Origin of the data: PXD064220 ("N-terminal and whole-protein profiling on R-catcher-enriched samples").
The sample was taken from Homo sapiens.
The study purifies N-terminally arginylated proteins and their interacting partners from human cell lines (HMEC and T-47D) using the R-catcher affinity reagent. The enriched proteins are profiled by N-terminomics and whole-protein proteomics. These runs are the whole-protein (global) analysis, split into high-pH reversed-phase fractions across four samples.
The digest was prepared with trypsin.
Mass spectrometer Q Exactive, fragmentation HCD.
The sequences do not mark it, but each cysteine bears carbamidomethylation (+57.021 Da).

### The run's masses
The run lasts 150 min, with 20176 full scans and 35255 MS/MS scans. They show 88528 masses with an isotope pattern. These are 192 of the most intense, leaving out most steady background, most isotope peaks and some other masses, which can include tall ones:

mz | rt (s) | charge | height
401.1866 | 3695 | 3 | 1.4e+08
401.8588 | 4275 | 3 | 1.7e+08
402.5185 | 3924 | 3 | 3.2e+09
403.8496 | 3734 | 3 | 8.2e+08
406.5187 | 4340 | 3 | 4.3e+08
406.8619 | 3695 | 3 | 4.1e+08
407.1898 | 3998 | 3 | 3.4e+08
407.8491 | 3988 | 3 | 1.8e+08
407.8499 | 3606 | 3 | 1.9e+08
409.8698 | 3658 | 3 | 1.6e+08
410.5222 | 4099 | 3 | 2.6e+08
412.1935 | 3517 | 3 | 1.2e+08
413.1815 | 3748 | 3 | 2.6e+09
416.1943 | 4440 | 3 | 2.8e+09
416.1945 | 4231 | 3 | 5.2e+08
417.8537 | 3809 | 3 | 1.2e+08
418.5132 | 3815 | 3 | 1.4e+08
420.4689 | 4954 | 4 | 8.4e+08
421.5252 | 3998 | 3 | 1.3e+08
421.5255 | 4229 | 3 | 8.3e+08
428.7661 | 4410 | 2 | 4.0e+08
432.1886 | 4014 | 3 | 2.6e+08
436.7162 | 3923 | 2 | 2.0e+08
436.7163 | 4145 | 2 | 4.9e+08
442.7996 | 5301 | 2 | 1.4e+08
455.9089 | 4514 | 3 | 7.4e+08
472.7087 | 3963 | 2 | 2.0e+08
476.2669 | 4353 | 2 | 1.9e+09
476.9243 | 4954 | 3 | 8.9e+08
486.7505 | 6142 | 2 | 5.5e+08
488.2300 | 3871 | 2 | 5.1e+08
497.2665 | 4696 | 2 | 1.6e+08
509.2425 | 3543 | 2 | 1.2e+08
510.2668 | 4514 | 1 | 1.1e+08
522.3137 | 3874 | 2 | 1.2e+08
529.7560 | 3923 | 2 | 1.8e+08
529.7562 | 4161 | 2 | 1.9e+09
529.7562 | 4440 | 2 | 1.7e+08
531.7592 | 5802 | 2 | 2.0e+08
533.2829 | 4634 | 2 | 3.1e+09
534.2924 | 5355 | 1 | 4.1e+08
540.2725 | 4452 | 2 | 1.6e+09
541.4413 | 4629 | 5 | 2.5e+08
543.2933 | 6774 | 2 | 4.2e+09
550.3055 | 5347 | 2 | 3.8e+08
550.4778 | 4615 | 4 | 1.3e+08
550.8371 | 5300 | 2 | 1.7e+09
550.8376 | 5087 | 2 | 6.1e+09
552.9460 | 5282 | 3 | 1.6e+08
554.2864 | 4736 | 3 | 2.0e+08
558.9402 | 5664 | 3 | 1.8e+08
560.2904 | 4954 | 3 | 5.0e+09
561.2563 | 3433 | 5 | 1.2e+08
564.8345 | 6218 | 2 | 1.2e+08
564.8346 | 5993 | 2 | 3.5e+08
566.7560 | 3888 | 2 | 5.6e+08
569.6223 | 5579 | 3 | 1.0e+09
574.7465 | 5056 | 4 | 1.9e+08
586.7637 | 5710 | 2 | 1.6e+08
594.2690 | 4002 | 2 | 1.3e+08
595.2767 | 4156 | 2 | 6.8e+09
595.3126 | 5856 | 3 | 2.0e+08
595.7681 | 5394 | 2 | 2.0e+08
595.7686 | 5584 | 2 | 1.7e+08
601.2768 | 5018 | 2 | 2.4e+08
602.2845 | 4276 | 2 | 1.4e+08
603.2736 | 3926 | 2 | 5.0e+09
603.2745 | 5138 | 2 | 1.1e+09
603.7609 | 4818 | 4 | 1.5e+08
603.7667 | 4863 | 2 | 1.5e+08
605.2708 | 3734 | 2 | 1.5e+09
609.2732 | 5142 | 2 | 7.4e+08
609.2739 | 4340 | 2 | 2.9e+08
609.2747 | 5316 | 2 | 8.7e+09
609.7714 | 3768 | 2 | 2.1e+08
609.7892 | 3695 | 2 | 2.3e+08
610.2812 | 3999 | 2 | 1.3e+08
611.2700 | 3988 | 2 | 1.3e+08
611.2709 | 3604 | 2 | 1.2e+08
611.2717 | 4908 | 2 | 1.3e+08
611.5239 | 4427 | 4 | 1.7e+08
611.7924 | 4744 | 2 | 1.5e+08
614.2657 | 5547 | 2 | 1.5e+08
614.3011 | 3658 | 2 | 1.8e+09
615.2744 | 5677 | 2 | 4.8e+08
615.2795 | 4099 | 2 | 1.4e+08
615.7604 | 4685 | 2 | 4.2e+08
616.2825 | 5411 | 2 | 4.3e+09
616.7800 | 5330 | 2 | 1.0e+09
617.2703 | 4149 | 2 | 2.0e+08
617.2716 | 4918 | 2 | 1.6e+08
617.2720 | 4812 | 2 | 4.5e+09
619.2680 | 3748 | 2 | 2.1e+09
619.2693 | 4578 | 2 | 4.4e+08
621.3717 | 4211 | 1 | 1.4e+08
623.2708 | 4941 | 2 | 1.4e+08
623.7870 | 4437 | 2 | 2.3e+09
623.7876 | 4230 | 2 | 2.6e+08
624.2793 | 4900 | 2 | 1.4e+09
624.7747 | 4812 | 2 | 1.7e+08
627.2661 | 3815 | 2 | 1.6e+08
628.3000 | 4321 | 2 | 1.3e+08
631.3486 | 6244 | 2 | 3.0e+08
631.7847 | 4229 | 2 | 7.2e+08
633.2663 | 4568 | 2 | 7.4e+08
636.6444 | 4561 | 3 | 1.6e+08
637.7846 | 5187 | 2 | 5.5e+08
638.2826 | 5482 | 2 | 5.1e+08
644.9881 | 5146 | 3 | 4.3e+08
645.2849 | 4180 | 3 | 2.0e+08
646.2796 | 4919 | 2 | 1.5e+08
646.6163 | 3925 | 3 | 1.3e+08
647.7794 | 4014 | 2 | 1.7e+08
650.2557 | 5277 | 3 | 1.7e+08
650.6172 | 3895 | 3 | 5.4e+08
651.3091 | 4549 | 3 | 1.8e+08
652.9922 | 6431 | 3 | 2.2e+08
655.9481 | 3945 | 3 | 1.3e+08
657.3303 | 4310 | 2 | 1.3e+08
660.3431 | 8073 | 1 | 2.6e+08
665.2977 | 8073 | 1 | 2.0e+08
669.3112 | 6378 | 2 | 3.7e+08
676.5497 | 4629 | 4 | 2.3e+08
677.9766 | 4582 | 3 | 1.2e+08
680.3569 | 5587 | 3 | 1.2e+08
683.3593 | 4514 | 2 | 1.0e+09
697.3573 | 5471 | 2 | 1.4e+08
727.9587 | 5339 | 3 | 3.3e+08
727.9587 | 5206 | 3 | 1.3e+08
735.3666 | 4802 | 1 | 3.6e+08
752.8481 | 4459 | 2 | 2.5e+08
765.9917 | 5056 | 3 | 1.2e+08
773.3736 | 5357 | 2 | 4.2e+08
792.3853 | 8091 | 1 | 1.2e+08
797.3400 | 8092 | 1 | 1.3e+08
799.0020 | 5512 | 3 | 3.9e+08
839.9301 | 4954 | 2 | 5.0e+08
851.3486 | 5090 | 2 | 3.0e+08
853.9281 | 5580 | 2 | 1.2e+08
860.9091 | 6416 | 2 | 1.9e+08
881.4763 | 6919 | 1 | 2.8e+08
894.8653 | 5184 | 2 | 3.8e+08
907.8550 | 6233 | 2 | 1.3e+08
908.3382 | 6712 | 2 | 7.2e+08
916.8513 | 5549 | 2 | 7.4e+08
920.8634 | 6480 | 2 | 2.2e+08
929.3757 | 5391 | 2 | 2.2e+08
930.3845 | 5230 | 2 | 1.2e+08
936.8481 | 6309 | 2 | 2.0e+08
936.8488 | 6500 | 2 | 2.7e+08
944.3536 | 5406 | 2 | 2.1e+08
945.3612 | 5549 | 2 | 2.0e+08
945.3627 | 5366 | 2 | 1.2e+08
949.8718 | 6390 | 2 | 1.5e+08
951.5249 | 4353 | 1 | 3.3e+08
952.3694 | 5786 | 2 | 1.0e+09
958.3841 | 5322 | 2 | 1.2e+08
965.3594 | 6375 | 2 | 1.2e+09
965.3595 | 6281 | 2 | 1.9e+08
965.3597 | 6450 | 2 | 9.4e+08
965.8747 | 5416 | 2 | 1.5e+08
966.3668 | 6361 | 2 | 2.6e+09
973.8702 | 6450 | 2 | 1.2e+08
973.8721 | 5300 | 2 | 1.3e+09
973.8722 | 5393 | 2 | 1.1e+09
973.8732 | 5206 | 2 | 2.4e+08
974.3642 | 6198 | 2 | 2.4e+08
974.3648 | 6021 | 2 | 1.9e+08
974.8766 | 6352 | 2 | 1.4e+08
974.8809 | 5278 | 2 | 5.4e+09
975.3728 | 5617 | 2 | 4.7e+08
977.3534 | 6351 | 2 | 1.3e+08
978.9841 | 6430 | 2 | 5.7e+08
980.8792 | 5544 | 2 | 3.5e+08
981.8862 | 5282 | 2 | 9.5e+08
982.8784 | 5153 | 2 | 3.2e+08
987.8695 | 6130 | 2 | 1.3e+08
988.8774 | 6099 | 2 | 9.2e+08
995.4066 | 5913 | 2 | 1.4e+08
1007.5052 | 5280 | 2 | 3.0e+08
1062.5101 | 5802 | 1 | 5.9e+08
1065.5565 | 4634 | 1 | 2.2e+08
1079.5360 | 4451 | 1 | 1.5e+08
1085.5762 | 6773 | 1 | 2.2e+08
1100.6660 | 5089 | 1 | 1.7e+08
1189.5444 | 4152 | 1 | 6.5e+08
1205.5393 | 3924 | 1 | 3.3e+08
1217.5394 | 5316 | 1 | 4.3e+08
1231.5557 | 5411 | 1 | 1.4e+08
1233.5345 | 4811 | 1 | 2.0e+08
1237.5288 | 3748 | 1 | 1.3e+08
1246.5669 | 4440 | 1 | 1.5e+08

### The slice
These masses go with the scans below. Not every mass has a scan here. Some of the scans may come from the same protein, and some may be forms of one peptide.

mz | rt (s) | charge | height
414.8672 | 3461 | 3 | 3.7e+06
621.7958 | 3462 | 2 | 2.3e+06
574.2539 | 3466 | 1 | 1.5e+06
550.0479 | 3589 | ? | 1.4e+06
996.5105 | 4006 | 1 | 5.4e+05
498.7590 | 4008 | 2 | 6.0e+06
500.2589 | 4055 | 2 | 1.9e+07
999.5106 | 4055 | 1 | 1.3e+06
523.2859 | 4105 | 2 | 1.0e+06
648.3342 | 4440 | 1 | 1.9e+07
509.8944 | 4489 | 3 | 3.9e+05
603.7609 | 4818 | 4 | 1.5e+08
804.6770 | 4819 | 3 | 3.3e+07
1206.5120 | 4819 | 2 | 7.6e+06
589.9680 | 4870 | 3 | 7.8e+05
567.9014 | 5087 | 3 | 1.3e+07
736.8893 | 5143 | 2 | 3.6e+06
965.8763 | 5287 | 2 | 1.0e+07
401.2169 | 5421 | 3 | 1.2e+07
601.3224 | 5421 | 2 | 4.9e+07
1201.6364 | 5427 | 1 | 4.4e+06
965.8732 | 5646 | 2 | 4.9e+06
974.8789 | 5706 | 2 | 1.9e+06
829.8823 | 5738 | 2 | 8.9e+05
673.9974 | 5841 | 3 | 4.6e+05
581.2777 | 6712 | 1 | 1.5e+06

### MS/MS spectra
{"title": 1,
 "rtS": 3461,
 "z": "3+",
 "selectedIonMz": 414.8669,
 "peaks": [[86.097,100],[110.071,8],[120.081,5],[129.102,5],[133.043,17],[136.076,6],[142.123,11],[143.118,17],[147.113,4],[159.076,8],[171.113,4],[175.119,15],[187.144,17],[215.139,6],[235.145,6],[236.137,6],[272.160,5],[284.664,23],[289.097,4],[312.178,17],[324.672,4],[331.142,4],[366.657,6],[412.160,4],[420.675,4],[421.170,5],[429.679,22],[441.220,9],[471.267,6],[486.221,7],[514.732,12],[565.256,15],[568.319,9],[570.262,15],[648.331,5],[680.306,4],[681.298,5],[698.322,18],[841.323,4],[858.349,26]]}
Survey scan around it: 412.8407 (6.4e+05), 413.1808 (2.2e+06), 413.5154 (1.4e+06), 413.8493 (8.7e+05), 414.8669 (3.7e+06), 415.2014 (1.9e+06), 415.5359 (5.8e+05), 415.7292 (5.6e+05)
Hits:
- ITGLCQEEHR: near certain
Fragment ions:
ion	m/z
y1	175.12
y2	312.18
y3	441.22
y4	570.26
y5	698.32
y6	858.35
y6++	429.68
y7++	486.22
y8++	514.73
y9++	565.26
b2	215.14
b3	272.16
y5-H2O	680.31
y5-NH3	681.30
y6-NH3	841.32
y6-H2O++	420.68
y6-NH3++	421.17
a2	187.14
internal-GL-CO	143.12
internal-TG	159.08
internal-GL	171.11
internal-CQ	289.10
internal-GLC	331.14
imm. L/I	86.10
imm. H	110.07
imm. C(cam)	133.04

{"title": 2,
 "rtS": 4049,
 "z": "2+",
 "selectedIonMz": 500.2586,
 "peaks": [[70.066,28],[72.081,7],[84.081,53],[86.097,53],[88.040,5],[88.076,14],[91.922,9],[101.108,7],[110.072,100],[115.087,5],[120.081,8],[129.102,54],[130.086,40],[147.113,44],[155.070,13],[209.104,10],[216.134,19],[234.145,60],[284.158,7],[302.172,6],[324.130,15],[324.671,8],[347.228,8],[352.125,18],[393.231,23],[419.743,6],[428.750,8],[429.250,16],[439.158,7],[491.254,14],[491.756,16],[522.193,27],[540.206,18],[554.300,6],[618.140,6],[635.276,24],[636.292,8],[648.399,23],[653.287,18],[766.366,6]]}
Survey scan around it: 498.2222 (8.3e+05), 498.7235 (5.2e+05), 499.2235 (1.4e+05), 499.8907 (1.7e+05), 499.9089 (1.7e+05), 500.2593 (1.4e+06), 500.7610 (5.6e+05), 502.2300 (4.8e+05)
Hits:
- (fo)-DAHSTLLSK: very likely
Fragment ions:
ion	m/z
y1	147.11
y2	234.15
y3	347.23
y6	648.40
y7++	393.23
y8++	428.75
b3	352.13
b4	439.16
b5	540.21
b6	653.29
b7	766.37
y1-H2O	129.10
y1-NH3	130.09
y2-H2O	216.13
y8-H2O++	419.74
b5-H2O	522.19
b6-H2O	635.28
a3	324.13
p-H2O++	491.25
internal-AH	209.10
internal-STL-H2O	284.16
internal-STL	302.17
imm. K-NH3	84.08
imm. L/I	86.10
imm. D	88.04
imm. K	101.11
imm. H	110.07
p-H2O++ iso1	491.76

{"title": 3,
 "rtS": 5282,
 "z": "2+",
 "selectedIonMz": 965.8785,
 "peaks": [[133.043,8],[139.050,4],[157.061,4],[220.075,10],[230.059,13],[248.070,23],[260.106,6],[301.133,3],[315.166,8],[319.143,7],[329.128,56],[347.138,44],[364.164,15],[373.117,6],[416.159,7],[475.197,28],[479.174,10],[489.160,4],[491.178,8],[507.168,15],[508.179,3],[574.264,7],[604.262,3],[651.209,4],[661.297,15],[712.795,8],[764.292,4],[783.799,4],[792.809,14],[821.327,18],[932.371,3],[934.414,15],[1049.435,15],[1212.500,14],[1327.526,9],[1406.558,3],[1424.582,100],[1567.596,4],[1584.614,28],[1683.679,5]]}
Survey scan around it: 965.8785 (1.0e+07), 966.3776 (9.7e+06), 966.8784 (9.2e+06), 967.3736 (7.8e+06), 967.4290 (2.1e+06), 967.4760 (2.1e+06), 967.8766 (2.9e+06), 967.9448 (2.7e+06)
Hits:
- CSVCPDYDLCSVCE(-h2o)GK: very likely
Fragment ions:
ion	m/z
y3	315.17
y4	475.20
y5	574.26
y6	661.30
y7	821.33
y8	934.41
y9	1049.44
y10	1212.50
y11	1327.53
y12	1424.58
y12++	712.80
y13	1584.61
y13++	792.81
y14	1683.68
b2	248.07
b3	347.14
b4	507.17
y12-H2O	1406.56
y13-NH3	1567.60
y13-H2O++	783.80
b2-H2O	230.06
b3-H2O	329.13
b4-H2O	489.16
a1	133.04
a2	220.08
a3	319.14
a4	479.17
internal-VC	260.11
internal-CPD	373.12
internal-PDYD	491.18
internal-PDYDL	604.26
internal-PDYDLC	764.29

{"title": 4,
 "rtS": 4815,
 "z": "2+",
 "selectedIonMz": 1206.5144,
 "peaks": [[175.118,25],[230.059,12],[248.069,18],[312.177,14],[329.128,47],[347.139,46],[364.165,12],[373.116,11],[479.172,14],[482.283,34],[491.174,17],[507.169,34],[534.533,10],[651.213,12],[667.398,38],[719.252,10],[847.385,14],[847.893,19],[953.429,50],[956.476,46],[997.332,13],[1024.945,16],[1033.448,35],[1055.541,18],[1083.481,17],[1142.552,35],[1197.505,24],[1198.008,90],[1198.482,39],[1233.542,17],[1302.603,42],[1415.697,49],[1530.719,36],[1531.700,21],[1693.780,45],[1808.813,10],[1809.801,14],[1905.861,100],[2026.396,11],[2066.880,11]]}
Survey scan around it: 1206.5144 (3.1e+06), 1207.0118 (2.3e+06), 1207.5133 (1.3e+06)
Compared with scan 3, this peptide measures about 481.27 Da heavier. Recurring here: that scan's b2, b3 and b4. Shifted by that mass: that scan's y4 to 956.48 (y8 here), y5 to 1055.54 (y9 here), y7 to 1302.60 (y11 here), y8 to 1415.70 (y12 here), y9 to 1530.72 (y13 here).
Hits:
- CSVCPDYDLCSVCEGKGLHR: near certain
Fragment ions:
ion	m/z
y1	175.12
y2	312.18
y4	482.28
y6	667.40
y8	956.48
y9	1055.54
y11	1302.60
y12	1415.70
y13	1530.72
y14	1693.78
y14++	847.39
y15	1808.81
y16	1905.86
y16++	953.43
y17++	1033.45
b2	248.07
b3	347.14
b4	507.17
b6	719.25
b8	997.33
y17-NH3++	1024.95
b2-H2O	230.06
b3-H2O	329.13
a4	479.17
p-H2O++	1197.51
p-NH3++	1198.01
internal-CPD	373.12
internal-PDYD	491.17
y14++ iso1	847.89
y15 iso1	1809.80

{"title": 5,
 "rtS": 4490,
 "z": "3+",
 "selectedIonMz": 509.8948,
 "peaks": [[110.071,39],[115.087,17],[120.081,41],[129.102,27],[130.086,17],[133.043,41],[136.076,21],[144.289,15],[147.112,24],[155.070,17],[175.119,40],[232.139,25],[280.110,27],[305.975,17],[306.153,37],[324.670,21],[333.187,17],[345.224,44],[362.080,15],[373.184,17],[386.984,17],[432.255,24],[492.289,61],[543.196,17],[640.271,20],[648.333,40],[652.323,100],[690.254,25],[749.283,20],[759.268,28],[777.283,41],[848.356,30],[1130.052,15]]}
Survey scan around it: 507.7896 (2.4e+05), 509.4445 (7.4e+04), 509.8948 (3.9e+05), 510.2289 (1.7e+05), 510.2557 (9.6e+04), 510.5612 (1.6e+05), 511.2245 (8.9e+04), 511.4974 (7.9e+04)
Hits:
- ERDCESVCFIGR: near certain
Fragment ions:
ion	m/z
y1	175.12
y2	232.14
y3	345.22
y4	492.29
y5	652.32
b5	690.25
b6	777.28
b4-H2O	543.20
b6-H2O	759.27
a3	373.18
a6	749.28
imm. F	120.08
imm. C(cam)	133.04

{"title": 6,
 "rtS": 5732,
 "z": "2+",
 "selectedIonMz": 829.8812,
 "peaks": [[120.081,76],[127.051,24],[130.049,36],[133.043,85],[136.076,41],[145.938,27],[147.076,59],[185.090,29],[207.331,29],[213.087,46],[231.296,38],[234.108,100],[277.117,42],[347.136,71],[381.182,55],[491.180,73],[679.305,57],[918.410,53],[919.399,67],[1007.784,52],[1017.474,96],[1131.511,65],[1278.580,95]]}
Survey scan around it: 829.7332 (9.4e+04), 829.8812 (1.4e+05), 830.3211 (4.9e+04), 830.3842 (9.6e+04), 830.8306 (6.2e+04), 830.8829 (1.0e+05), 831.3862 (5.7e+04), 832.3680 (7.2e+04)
Hits:
- FRQDGNEAVGGFFSQ: very likely
Fragment ions:
ion	m/z
y1	147.08
y2	234.11
y3	381.18
b8	918.41
b9	1017.47
b11	1131.51
b12	1278.58
y1-NH3	130.05
imm. F	120.08

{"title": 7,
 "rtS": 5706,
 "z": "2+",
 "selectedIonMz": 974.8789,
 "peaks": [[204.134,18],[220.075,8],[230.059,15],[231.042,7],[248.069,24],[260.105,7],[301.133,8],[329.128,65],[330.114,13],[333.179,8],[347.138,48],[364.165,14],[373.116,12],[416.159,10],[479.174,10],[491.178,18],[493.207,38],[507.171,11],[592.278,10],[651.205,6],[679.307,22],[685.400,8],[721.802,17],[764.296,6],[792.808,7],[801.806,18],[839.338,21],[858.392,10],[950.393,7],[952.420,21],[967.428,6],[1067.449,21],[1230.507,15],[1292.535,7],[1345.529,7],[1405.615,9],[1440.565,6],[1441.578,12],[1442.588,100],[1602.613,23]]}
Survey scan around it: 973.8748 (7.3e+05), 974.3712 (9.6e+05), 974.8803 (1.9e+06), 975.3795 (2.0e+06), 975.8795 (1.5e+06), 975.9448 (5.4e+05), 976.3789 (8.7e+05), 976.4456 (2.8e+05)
Relative to scan 3, this peptide measures about 18.00 Da heavier. The peaks in common include that scan's b2, b3 and b4. Shifted by that mass: that scan's y4 to 493.21, y5 to 592.28, y6 to 679.31, y7 to 839.34, y8 to 952.42.
Hits:
- CSVCPDYDLCSVCEGK: near certain
Fragment ions:
ion	m/z
y2	204.13
y3	333.18
y4	493.21
y5	592.28
y6	679.31
y7	839.34
y8	952.42
y9	1067.45
y10	1230.51
y11	1345.53
y12	1442.59
y12++	721.80
y13	1602.61
y13++	801.81
b2	248.07
b3	347.14
b4	507.17
y13-H2O++	792.81
b2-H2O	230.06
b3-H2O	329.13
a2	220.08
a4	479.17
internal-VC	260.11
internal-CPD	373.12
internal-PDYD	491.18
internal-PDYDLC	764.30

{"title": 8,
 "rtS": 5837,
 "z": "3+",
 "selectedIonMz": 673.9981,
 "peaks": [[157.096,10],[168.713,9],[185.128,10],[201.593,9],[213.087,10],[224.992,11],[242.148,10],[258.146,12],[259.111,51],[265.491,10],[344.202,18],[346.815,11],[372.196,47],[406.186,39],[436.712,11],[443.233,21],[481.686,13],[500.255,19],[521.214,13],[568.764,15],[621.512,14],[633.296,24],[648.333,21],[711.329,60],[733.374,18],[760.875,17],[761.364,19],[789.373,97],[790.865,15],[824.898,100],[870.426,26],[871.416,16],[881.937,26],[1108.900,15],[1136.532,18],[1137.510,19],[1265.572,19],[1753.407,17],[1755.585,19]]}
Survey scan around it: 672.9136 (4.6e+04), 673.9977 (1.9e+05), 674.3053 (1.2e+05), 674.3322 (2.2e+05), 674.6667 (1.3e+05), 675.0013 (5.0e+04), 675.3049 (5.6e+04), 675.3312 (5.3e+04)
Hits:
- (fo)-MVLAGVGVEHEHLVDCAR: very likely
Fragment ions:
ion	m/z
y3	406.19
y4	521.21
y6	733.37
y7	870.43
y9	1136.53
y9++	568.76
y10	1265.57
y10++	633.30
y12++	711.33
y13++	760.88
y14++	789.37
y15++	824.90
b2	259.11
b3	372.20
b4	443.23
b5	500.26
a3	344.20
internal-GV	157.10
internal-LA	185.13
internal-LAG	242.15

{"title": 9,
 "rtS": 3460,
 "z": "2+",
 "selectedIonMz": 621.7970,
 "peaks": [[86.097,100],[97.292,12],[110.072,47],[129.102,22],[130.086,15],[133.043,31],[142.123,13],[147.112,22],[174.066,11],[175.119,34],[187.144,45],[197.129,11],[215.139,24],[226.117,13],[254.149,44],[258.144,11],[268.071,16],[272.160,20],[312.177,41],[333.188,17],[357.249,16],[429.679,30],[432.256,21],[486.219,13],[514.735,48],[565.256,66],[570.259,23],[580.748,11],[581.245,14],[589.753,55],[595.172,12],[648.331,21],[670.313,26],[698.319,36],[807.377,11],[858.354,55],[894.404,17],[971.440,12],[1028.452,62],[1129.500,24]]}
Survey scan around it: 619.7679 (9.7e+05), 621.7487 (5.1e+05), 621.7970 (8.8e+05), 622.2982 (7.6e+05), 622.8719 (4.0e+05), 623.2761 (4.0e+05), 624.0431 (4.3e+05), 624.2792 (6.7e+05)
Same neutral mass as scan 1, at another charge and at about the same time. Recurring here: scan 1's y2, y4, y5, y6, y6++, y7++, y8++ and y9++.
Hits:
- ITGLCQEEHR: near certain
Fragment ions:
ion	m/z
y1	175.12
y2	312.18
y4	570.26
y5	698.32
y6	858.35
y6++	429.68
y7	971.44
y7++	486.22
y8	1028.45
y8++	514.74
y9	1129.50
y9++	565.26
b2	215.14
b3	272.16
b2-H2O	197.13
b3-H2O	254.15
a2	187.14
imm. L/I	86.10
imm. H	110.07
imm. C(cam)	133.04

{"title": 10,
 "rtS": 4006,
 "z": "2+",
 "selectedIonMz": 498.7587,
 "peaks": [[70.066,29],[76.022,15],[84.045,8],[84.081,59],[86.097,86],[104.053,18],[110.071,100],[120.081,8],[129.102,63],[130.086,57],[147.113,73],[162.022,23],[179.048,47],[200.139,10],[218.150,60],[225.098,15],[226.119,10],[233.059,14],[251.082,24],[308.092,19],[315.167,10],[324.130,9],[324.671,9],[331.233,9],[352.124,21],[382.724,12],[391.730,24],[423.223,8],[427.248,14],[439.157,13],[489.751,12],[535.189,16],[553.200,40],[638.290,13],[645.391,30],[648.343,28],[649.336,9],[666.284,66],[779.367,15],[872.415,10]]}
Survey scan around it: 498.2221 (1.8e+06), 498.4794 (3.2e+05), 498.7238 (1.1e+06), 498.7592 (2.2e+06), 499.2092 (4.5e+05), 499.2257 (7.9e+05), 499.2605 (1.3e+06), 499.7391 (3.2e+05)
Hits:
- (fo)-DAHSNLLAK: very likely
Fragment ions:
ion	m/z
y1	147.11
y2	218.15
y3	331.23
y6	645.39
y7++	391.73
y8++	427.25
b3	352.12
b4	439.16
b5	553.20
b6	666.28
b7	779.37
y1-H2O	129.10
y1-NH3	130.09
y2-H2O	200.14
y7-H2O++	382.72
b5-H2O	535.19
a3	324.13
a6	638.29
p-H2O++	489.75
internal-HS	225.10
internal-SNL	315.17
imm. K-NH3	84.08
imm. L/I	86.10
imm. H	110.07

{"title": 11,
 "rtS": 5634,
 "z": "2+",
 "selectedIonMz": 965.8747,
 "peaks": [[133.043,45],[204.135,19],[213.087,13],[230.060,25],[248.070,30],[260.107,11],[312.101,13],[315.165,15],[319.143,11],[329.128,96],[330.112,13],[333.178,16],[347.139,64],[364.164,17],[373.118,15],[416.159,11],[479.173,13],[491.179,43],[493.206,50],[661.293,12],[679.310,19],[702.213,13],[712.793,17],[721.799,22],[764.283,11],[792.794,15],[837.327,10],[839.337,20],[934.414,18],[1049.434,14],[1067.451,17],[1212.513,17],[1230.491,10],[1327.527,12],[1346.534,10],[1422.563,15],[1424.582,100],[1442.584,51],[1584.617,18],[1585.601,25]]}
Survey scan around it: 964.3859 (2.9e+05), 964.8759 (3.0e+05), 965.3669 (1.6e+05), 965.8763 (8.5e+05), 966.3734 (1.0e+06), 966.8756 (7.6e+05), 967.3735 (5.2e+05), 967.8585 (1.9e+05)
Hits: no peptide assigned

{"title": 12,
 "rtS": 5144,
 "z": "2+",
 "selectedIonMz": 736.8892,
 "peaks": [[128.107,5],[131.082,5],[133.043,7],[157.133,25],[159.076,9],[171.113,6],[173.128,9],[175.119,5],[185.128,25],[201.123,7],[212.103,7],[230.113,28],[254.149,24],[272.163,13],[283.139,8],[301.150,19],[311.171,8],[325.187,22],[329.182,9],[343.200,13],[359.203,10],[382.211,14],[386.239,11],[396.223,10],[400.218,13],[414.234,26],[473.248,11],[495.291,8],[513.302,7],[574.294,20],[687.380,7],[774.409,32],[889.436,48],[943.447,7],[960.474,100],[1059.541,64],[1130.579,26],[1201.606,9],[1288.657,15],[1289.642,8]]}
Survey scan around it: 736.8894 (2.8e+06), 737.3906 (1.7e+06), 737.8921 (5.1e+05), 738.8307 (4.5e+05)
Hits:
- ALSAAVADSLTNSPR: near certain
Fragment ions:
ion	m/z
y1	175.12
y3	359.20
y4	473.25
y5	574.29
y6	687.38
y7	774.41
y8	889.44
y9	960.47
y10	1059.54
y11	1130.58
y13	1288.66
b2	185.13
b3	272.16
b4	343.20
b5	414.23
b6	513.30
b13	1201.61
y9-NH3	943.45
b3-H2O	254.15
b4-H2O	325.19
b5-H2O	396.22
b6-H2O	495.29
a2	157.13
a5	386.24
internal-SA-CO	131.08
internal-SA	159.08
internal-AV	171.11
internal-LS-CO	173.13
internal-LS	201.12
internal-SAA-H2O	212.10
internal-SAA	230.11
internal-LTN-H2O	311.17
internal-LTN	329.18

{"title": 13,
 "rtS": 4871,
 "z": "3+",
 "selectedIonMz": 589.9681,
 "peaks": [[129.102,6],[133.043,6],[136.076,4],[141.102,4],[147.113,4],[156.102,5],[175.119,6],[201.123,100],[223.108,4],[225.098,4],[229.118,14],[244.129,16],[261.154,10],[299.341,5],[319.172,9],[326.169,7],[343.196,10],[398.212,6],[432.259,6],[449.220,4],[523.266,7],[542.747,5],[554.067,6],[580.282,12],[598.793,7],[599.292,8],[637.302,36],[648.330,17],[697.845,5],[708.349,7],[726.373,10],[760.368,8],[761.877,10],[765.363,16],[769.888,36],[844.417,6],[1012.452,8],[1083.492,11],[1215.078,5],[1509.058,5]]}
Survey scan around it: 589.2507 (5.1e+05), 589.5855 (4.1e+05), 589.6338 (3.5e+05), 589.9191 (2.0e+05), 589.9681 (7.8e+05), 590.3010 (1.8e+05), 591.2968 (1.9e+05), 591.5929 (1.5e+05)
Hits:
- N(deam)ISGVVLADHSGAFHNK with an M+1 precursor: very likely
Fragment ions:
ion	m/z
y1	147.11
y2	261.15
y3	398.21
y7	760.37
y8++	449.22
y9	1012.45
y10	1083.49
y11++	598.79
y12++	648.33
y14++	726.37
y15++	769.89
b2	229.12
y1-H2O	129.10
y2-NH3	244.13
y5-NH3	599.29
a2	201.12
internal-HS	225.10
internal-SGVV	343.20

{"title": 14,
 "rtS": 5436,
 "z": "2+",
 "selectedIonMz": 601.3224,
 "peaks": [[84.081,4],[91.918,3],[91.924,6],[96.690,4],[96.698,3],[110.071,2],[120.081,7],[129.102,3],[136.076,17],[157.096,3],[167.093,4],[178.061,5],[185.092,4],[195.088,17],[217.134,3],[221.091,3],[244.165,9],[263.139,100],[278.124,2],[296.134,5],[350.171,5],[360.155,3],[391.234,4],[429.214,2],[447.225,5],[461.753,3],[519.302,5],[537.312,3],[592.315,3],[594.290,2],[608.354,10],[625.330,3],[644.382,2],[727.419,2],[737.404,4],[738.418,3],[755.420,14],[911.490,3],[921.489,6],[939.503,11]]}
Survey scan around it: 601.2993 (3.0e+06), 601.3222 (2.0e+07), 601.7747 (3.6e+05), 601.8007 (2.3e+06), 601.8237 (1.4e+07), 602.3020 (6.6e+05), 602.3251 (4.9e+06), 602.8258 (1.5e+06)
Hits:
- GHTKLAFPSPF: near certain
Fragment ions:
ion	m/z
y2	263.14
y3	350.17
y4	447.23
y5	594.29
b2	195.09
b3	296.13
b5	537.31
b6	608.35
b7	755.42
b9	939.50
y4-H2O	429.21
b3-H2O	278.12
b5-H2O	519.30
b7-H2O	737.40
b9-H2O	921.49
a2	167.09
a7	727.42
p-H2O++	592.32
internal-PS-CO	157.10
internal-PS	185.09
imm. K-NH3	84.08
imm. H	110.07
imm. F	120.08

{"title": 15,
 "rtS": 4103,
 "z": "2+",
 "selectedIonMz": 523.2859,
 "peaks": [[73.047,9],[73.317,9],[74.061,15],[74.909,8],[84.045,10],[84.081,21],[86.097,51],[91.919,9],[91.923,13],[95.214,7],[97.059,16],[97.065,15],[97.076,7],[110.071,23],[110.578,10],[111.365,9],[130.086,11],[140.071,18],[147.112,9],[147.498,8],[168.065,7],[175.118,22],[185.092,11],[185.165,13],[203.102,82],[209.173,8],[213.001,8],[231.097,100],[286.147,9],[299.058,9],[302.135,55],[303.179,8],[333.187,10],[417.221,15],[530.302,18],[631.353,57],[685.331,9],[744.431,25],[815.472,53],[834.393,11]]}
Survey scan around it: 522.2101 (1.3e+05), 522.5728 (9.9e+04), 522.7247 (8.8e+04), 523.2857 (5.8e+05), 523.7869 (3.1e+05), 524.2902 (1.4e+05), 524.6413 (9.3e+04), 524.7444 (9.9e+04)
Hits:
- ETAKELAQR: likely
Fragment ions:
ion	m/z
y1	175.12
y2	303.18
y6	744.43
y7	815.47
b2	231.10
b3	302.14
y2-NH3	286.15
a2	203.10
imm. T	74.06
imm. E-H2O	84.05
imm. K-NH3	84.08
imm. L/I	86.10

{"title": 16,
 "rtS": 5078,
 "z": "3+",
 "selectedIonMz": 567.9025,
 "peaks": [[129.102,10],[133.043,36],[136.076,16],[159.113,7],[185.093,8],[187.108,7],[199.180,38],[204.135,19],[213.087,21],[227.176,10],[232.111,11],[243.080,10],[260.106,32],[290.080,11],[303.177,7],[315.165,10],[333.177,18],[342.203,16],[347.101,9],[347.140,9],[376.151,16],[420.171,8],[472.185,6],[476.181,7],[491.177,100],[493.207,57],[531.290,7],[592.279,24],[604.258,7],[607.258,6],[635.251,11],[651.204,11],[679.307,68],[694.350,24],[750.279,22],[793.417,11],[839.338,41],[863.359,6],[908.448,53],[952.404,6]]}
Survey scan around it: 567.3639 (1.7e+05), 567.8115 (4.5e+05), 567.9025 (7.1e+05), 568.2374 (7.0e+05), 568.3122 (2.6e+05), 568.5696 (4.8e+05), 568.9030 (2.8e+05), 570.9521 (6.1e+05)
Against scan 7, the neutral mass is about 247.06 Da lighter. Shared peaks include scan 7's y2, y3, y4, y5, y6 and y7. Shifted by that mass: scan 7's b4 to 260.11 (b2 here).
Hits:
- VCPDYDLCSVCEGK: near certain
Fragment ions:
ion	m/z
y2	204.14
y3	333.18
y4	493.21
y5	592.28
y6	679.31
y7	839.34
y7++	420.17
b2	260.11
b4	472.19
b5	635.25
b6	750.28
b7	863.36
y1-H2O	129.10
y2-NH3	187.11
y3-H2O	315.17
y4-NH3	476.18
a2	232.11
a5	607.26
internal-PD-CO	185.09
internal-PD	213.09
internal-CE	290.08
internal-CEG	347.10
internal-CSV	347.14
internal-PDY	376.15
internal-PDYD	491.18
internal-PDYDL	604.26
imm. C(cam)	133.04
imm. Y	136.08

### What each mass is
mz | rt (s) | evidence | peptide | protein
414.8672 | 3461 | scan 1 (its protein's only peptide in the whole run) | ITGLCQEEHR | MRPS18A (rests on one peptide)
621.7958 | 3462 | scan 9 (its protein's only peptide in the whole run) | ITGLCQEEHR | MRPS18A (rests on one peptide)
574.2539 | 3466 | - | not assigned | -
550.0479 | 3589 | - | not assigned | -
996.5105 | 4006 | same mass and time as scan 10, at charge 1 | (fo)-DAHSNLLAK | NIPSNAP2
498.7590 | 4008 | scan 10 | (fo)-DAHSNLLAK | NIPSNAP2
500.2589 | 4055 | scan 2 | (fo)-DAHSTLLSK | NIPSNAP1
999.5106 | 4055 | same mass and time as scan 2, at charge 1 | (fo)-DAHSTLLSK | NIPSNAP1
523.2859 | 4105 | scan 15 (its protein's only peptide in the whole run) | ETAKELAQR (uncertain) | RDH11, if the peptide is right (rests on one peptide)
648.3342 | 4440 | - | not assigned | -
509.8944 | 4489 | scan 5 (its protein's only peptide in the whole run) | ERDCESVCFIGR | GTF3C1 (rests on one peptide)
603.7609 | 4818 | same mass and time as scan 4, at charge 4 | CSVCPDYDLCSVCEGKGLHR | SQSTM1
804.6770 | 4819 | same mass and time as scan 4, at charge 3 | CSVCPDYDLCSVCEGKGLHR | SQSTM1
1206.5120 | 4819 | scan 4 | CSVCPDYDLCSVCEGKGLHR | SQSTM1
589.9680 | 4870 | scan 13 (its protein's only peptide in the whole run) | N(deam)ISGVVLADHSGAFHNK with an M+1 precursor | NCSTN (rests on one peptide)
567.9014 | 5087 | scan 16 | VCPDYDLCSVCEGK | SQSTM1
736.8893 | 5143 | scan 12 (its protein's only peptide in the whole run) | ALSAAVADSLTNSPR | GSE1 (rests on one peptide)
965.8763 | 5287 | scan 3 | CSVCPDYDLCSVCE(-h2o)GK | SQSTM1
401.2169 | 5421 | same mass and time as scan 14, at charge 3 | GHTKLAFPSPF | SQSTM1
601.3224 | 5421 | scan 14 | GHTKLAFPSPF | SQSTM1
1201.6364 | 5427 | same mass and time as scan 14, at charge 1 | GHTKLAFPSPF | SQSTM1
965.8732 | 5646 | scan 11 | not assigned | -
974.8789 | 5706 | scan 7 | CSVCPDYDLCSVCEGK | SQSTM1
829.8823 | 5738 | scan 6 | FRQDGNEAVGGFFSQ | NIPSNAP2
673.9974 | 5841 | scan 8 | (fo)-MVLAGVGVEHEHLVDCAR | PMPCA
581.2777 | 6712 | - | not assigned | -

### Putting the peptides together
- Scans 3, 4, 7, 14 and 16: 4 peptides of Sequestosome-1 (SQSTM1, Q13501). These scans cover residues 142-172 of its 440 residues.
- Scans 6 and 10: 2 peptides of Protein NipSnap homolog 2 (NIPSNAP2, O75323). These scans cover residues 59-67 and 212-226 of its 286 residues.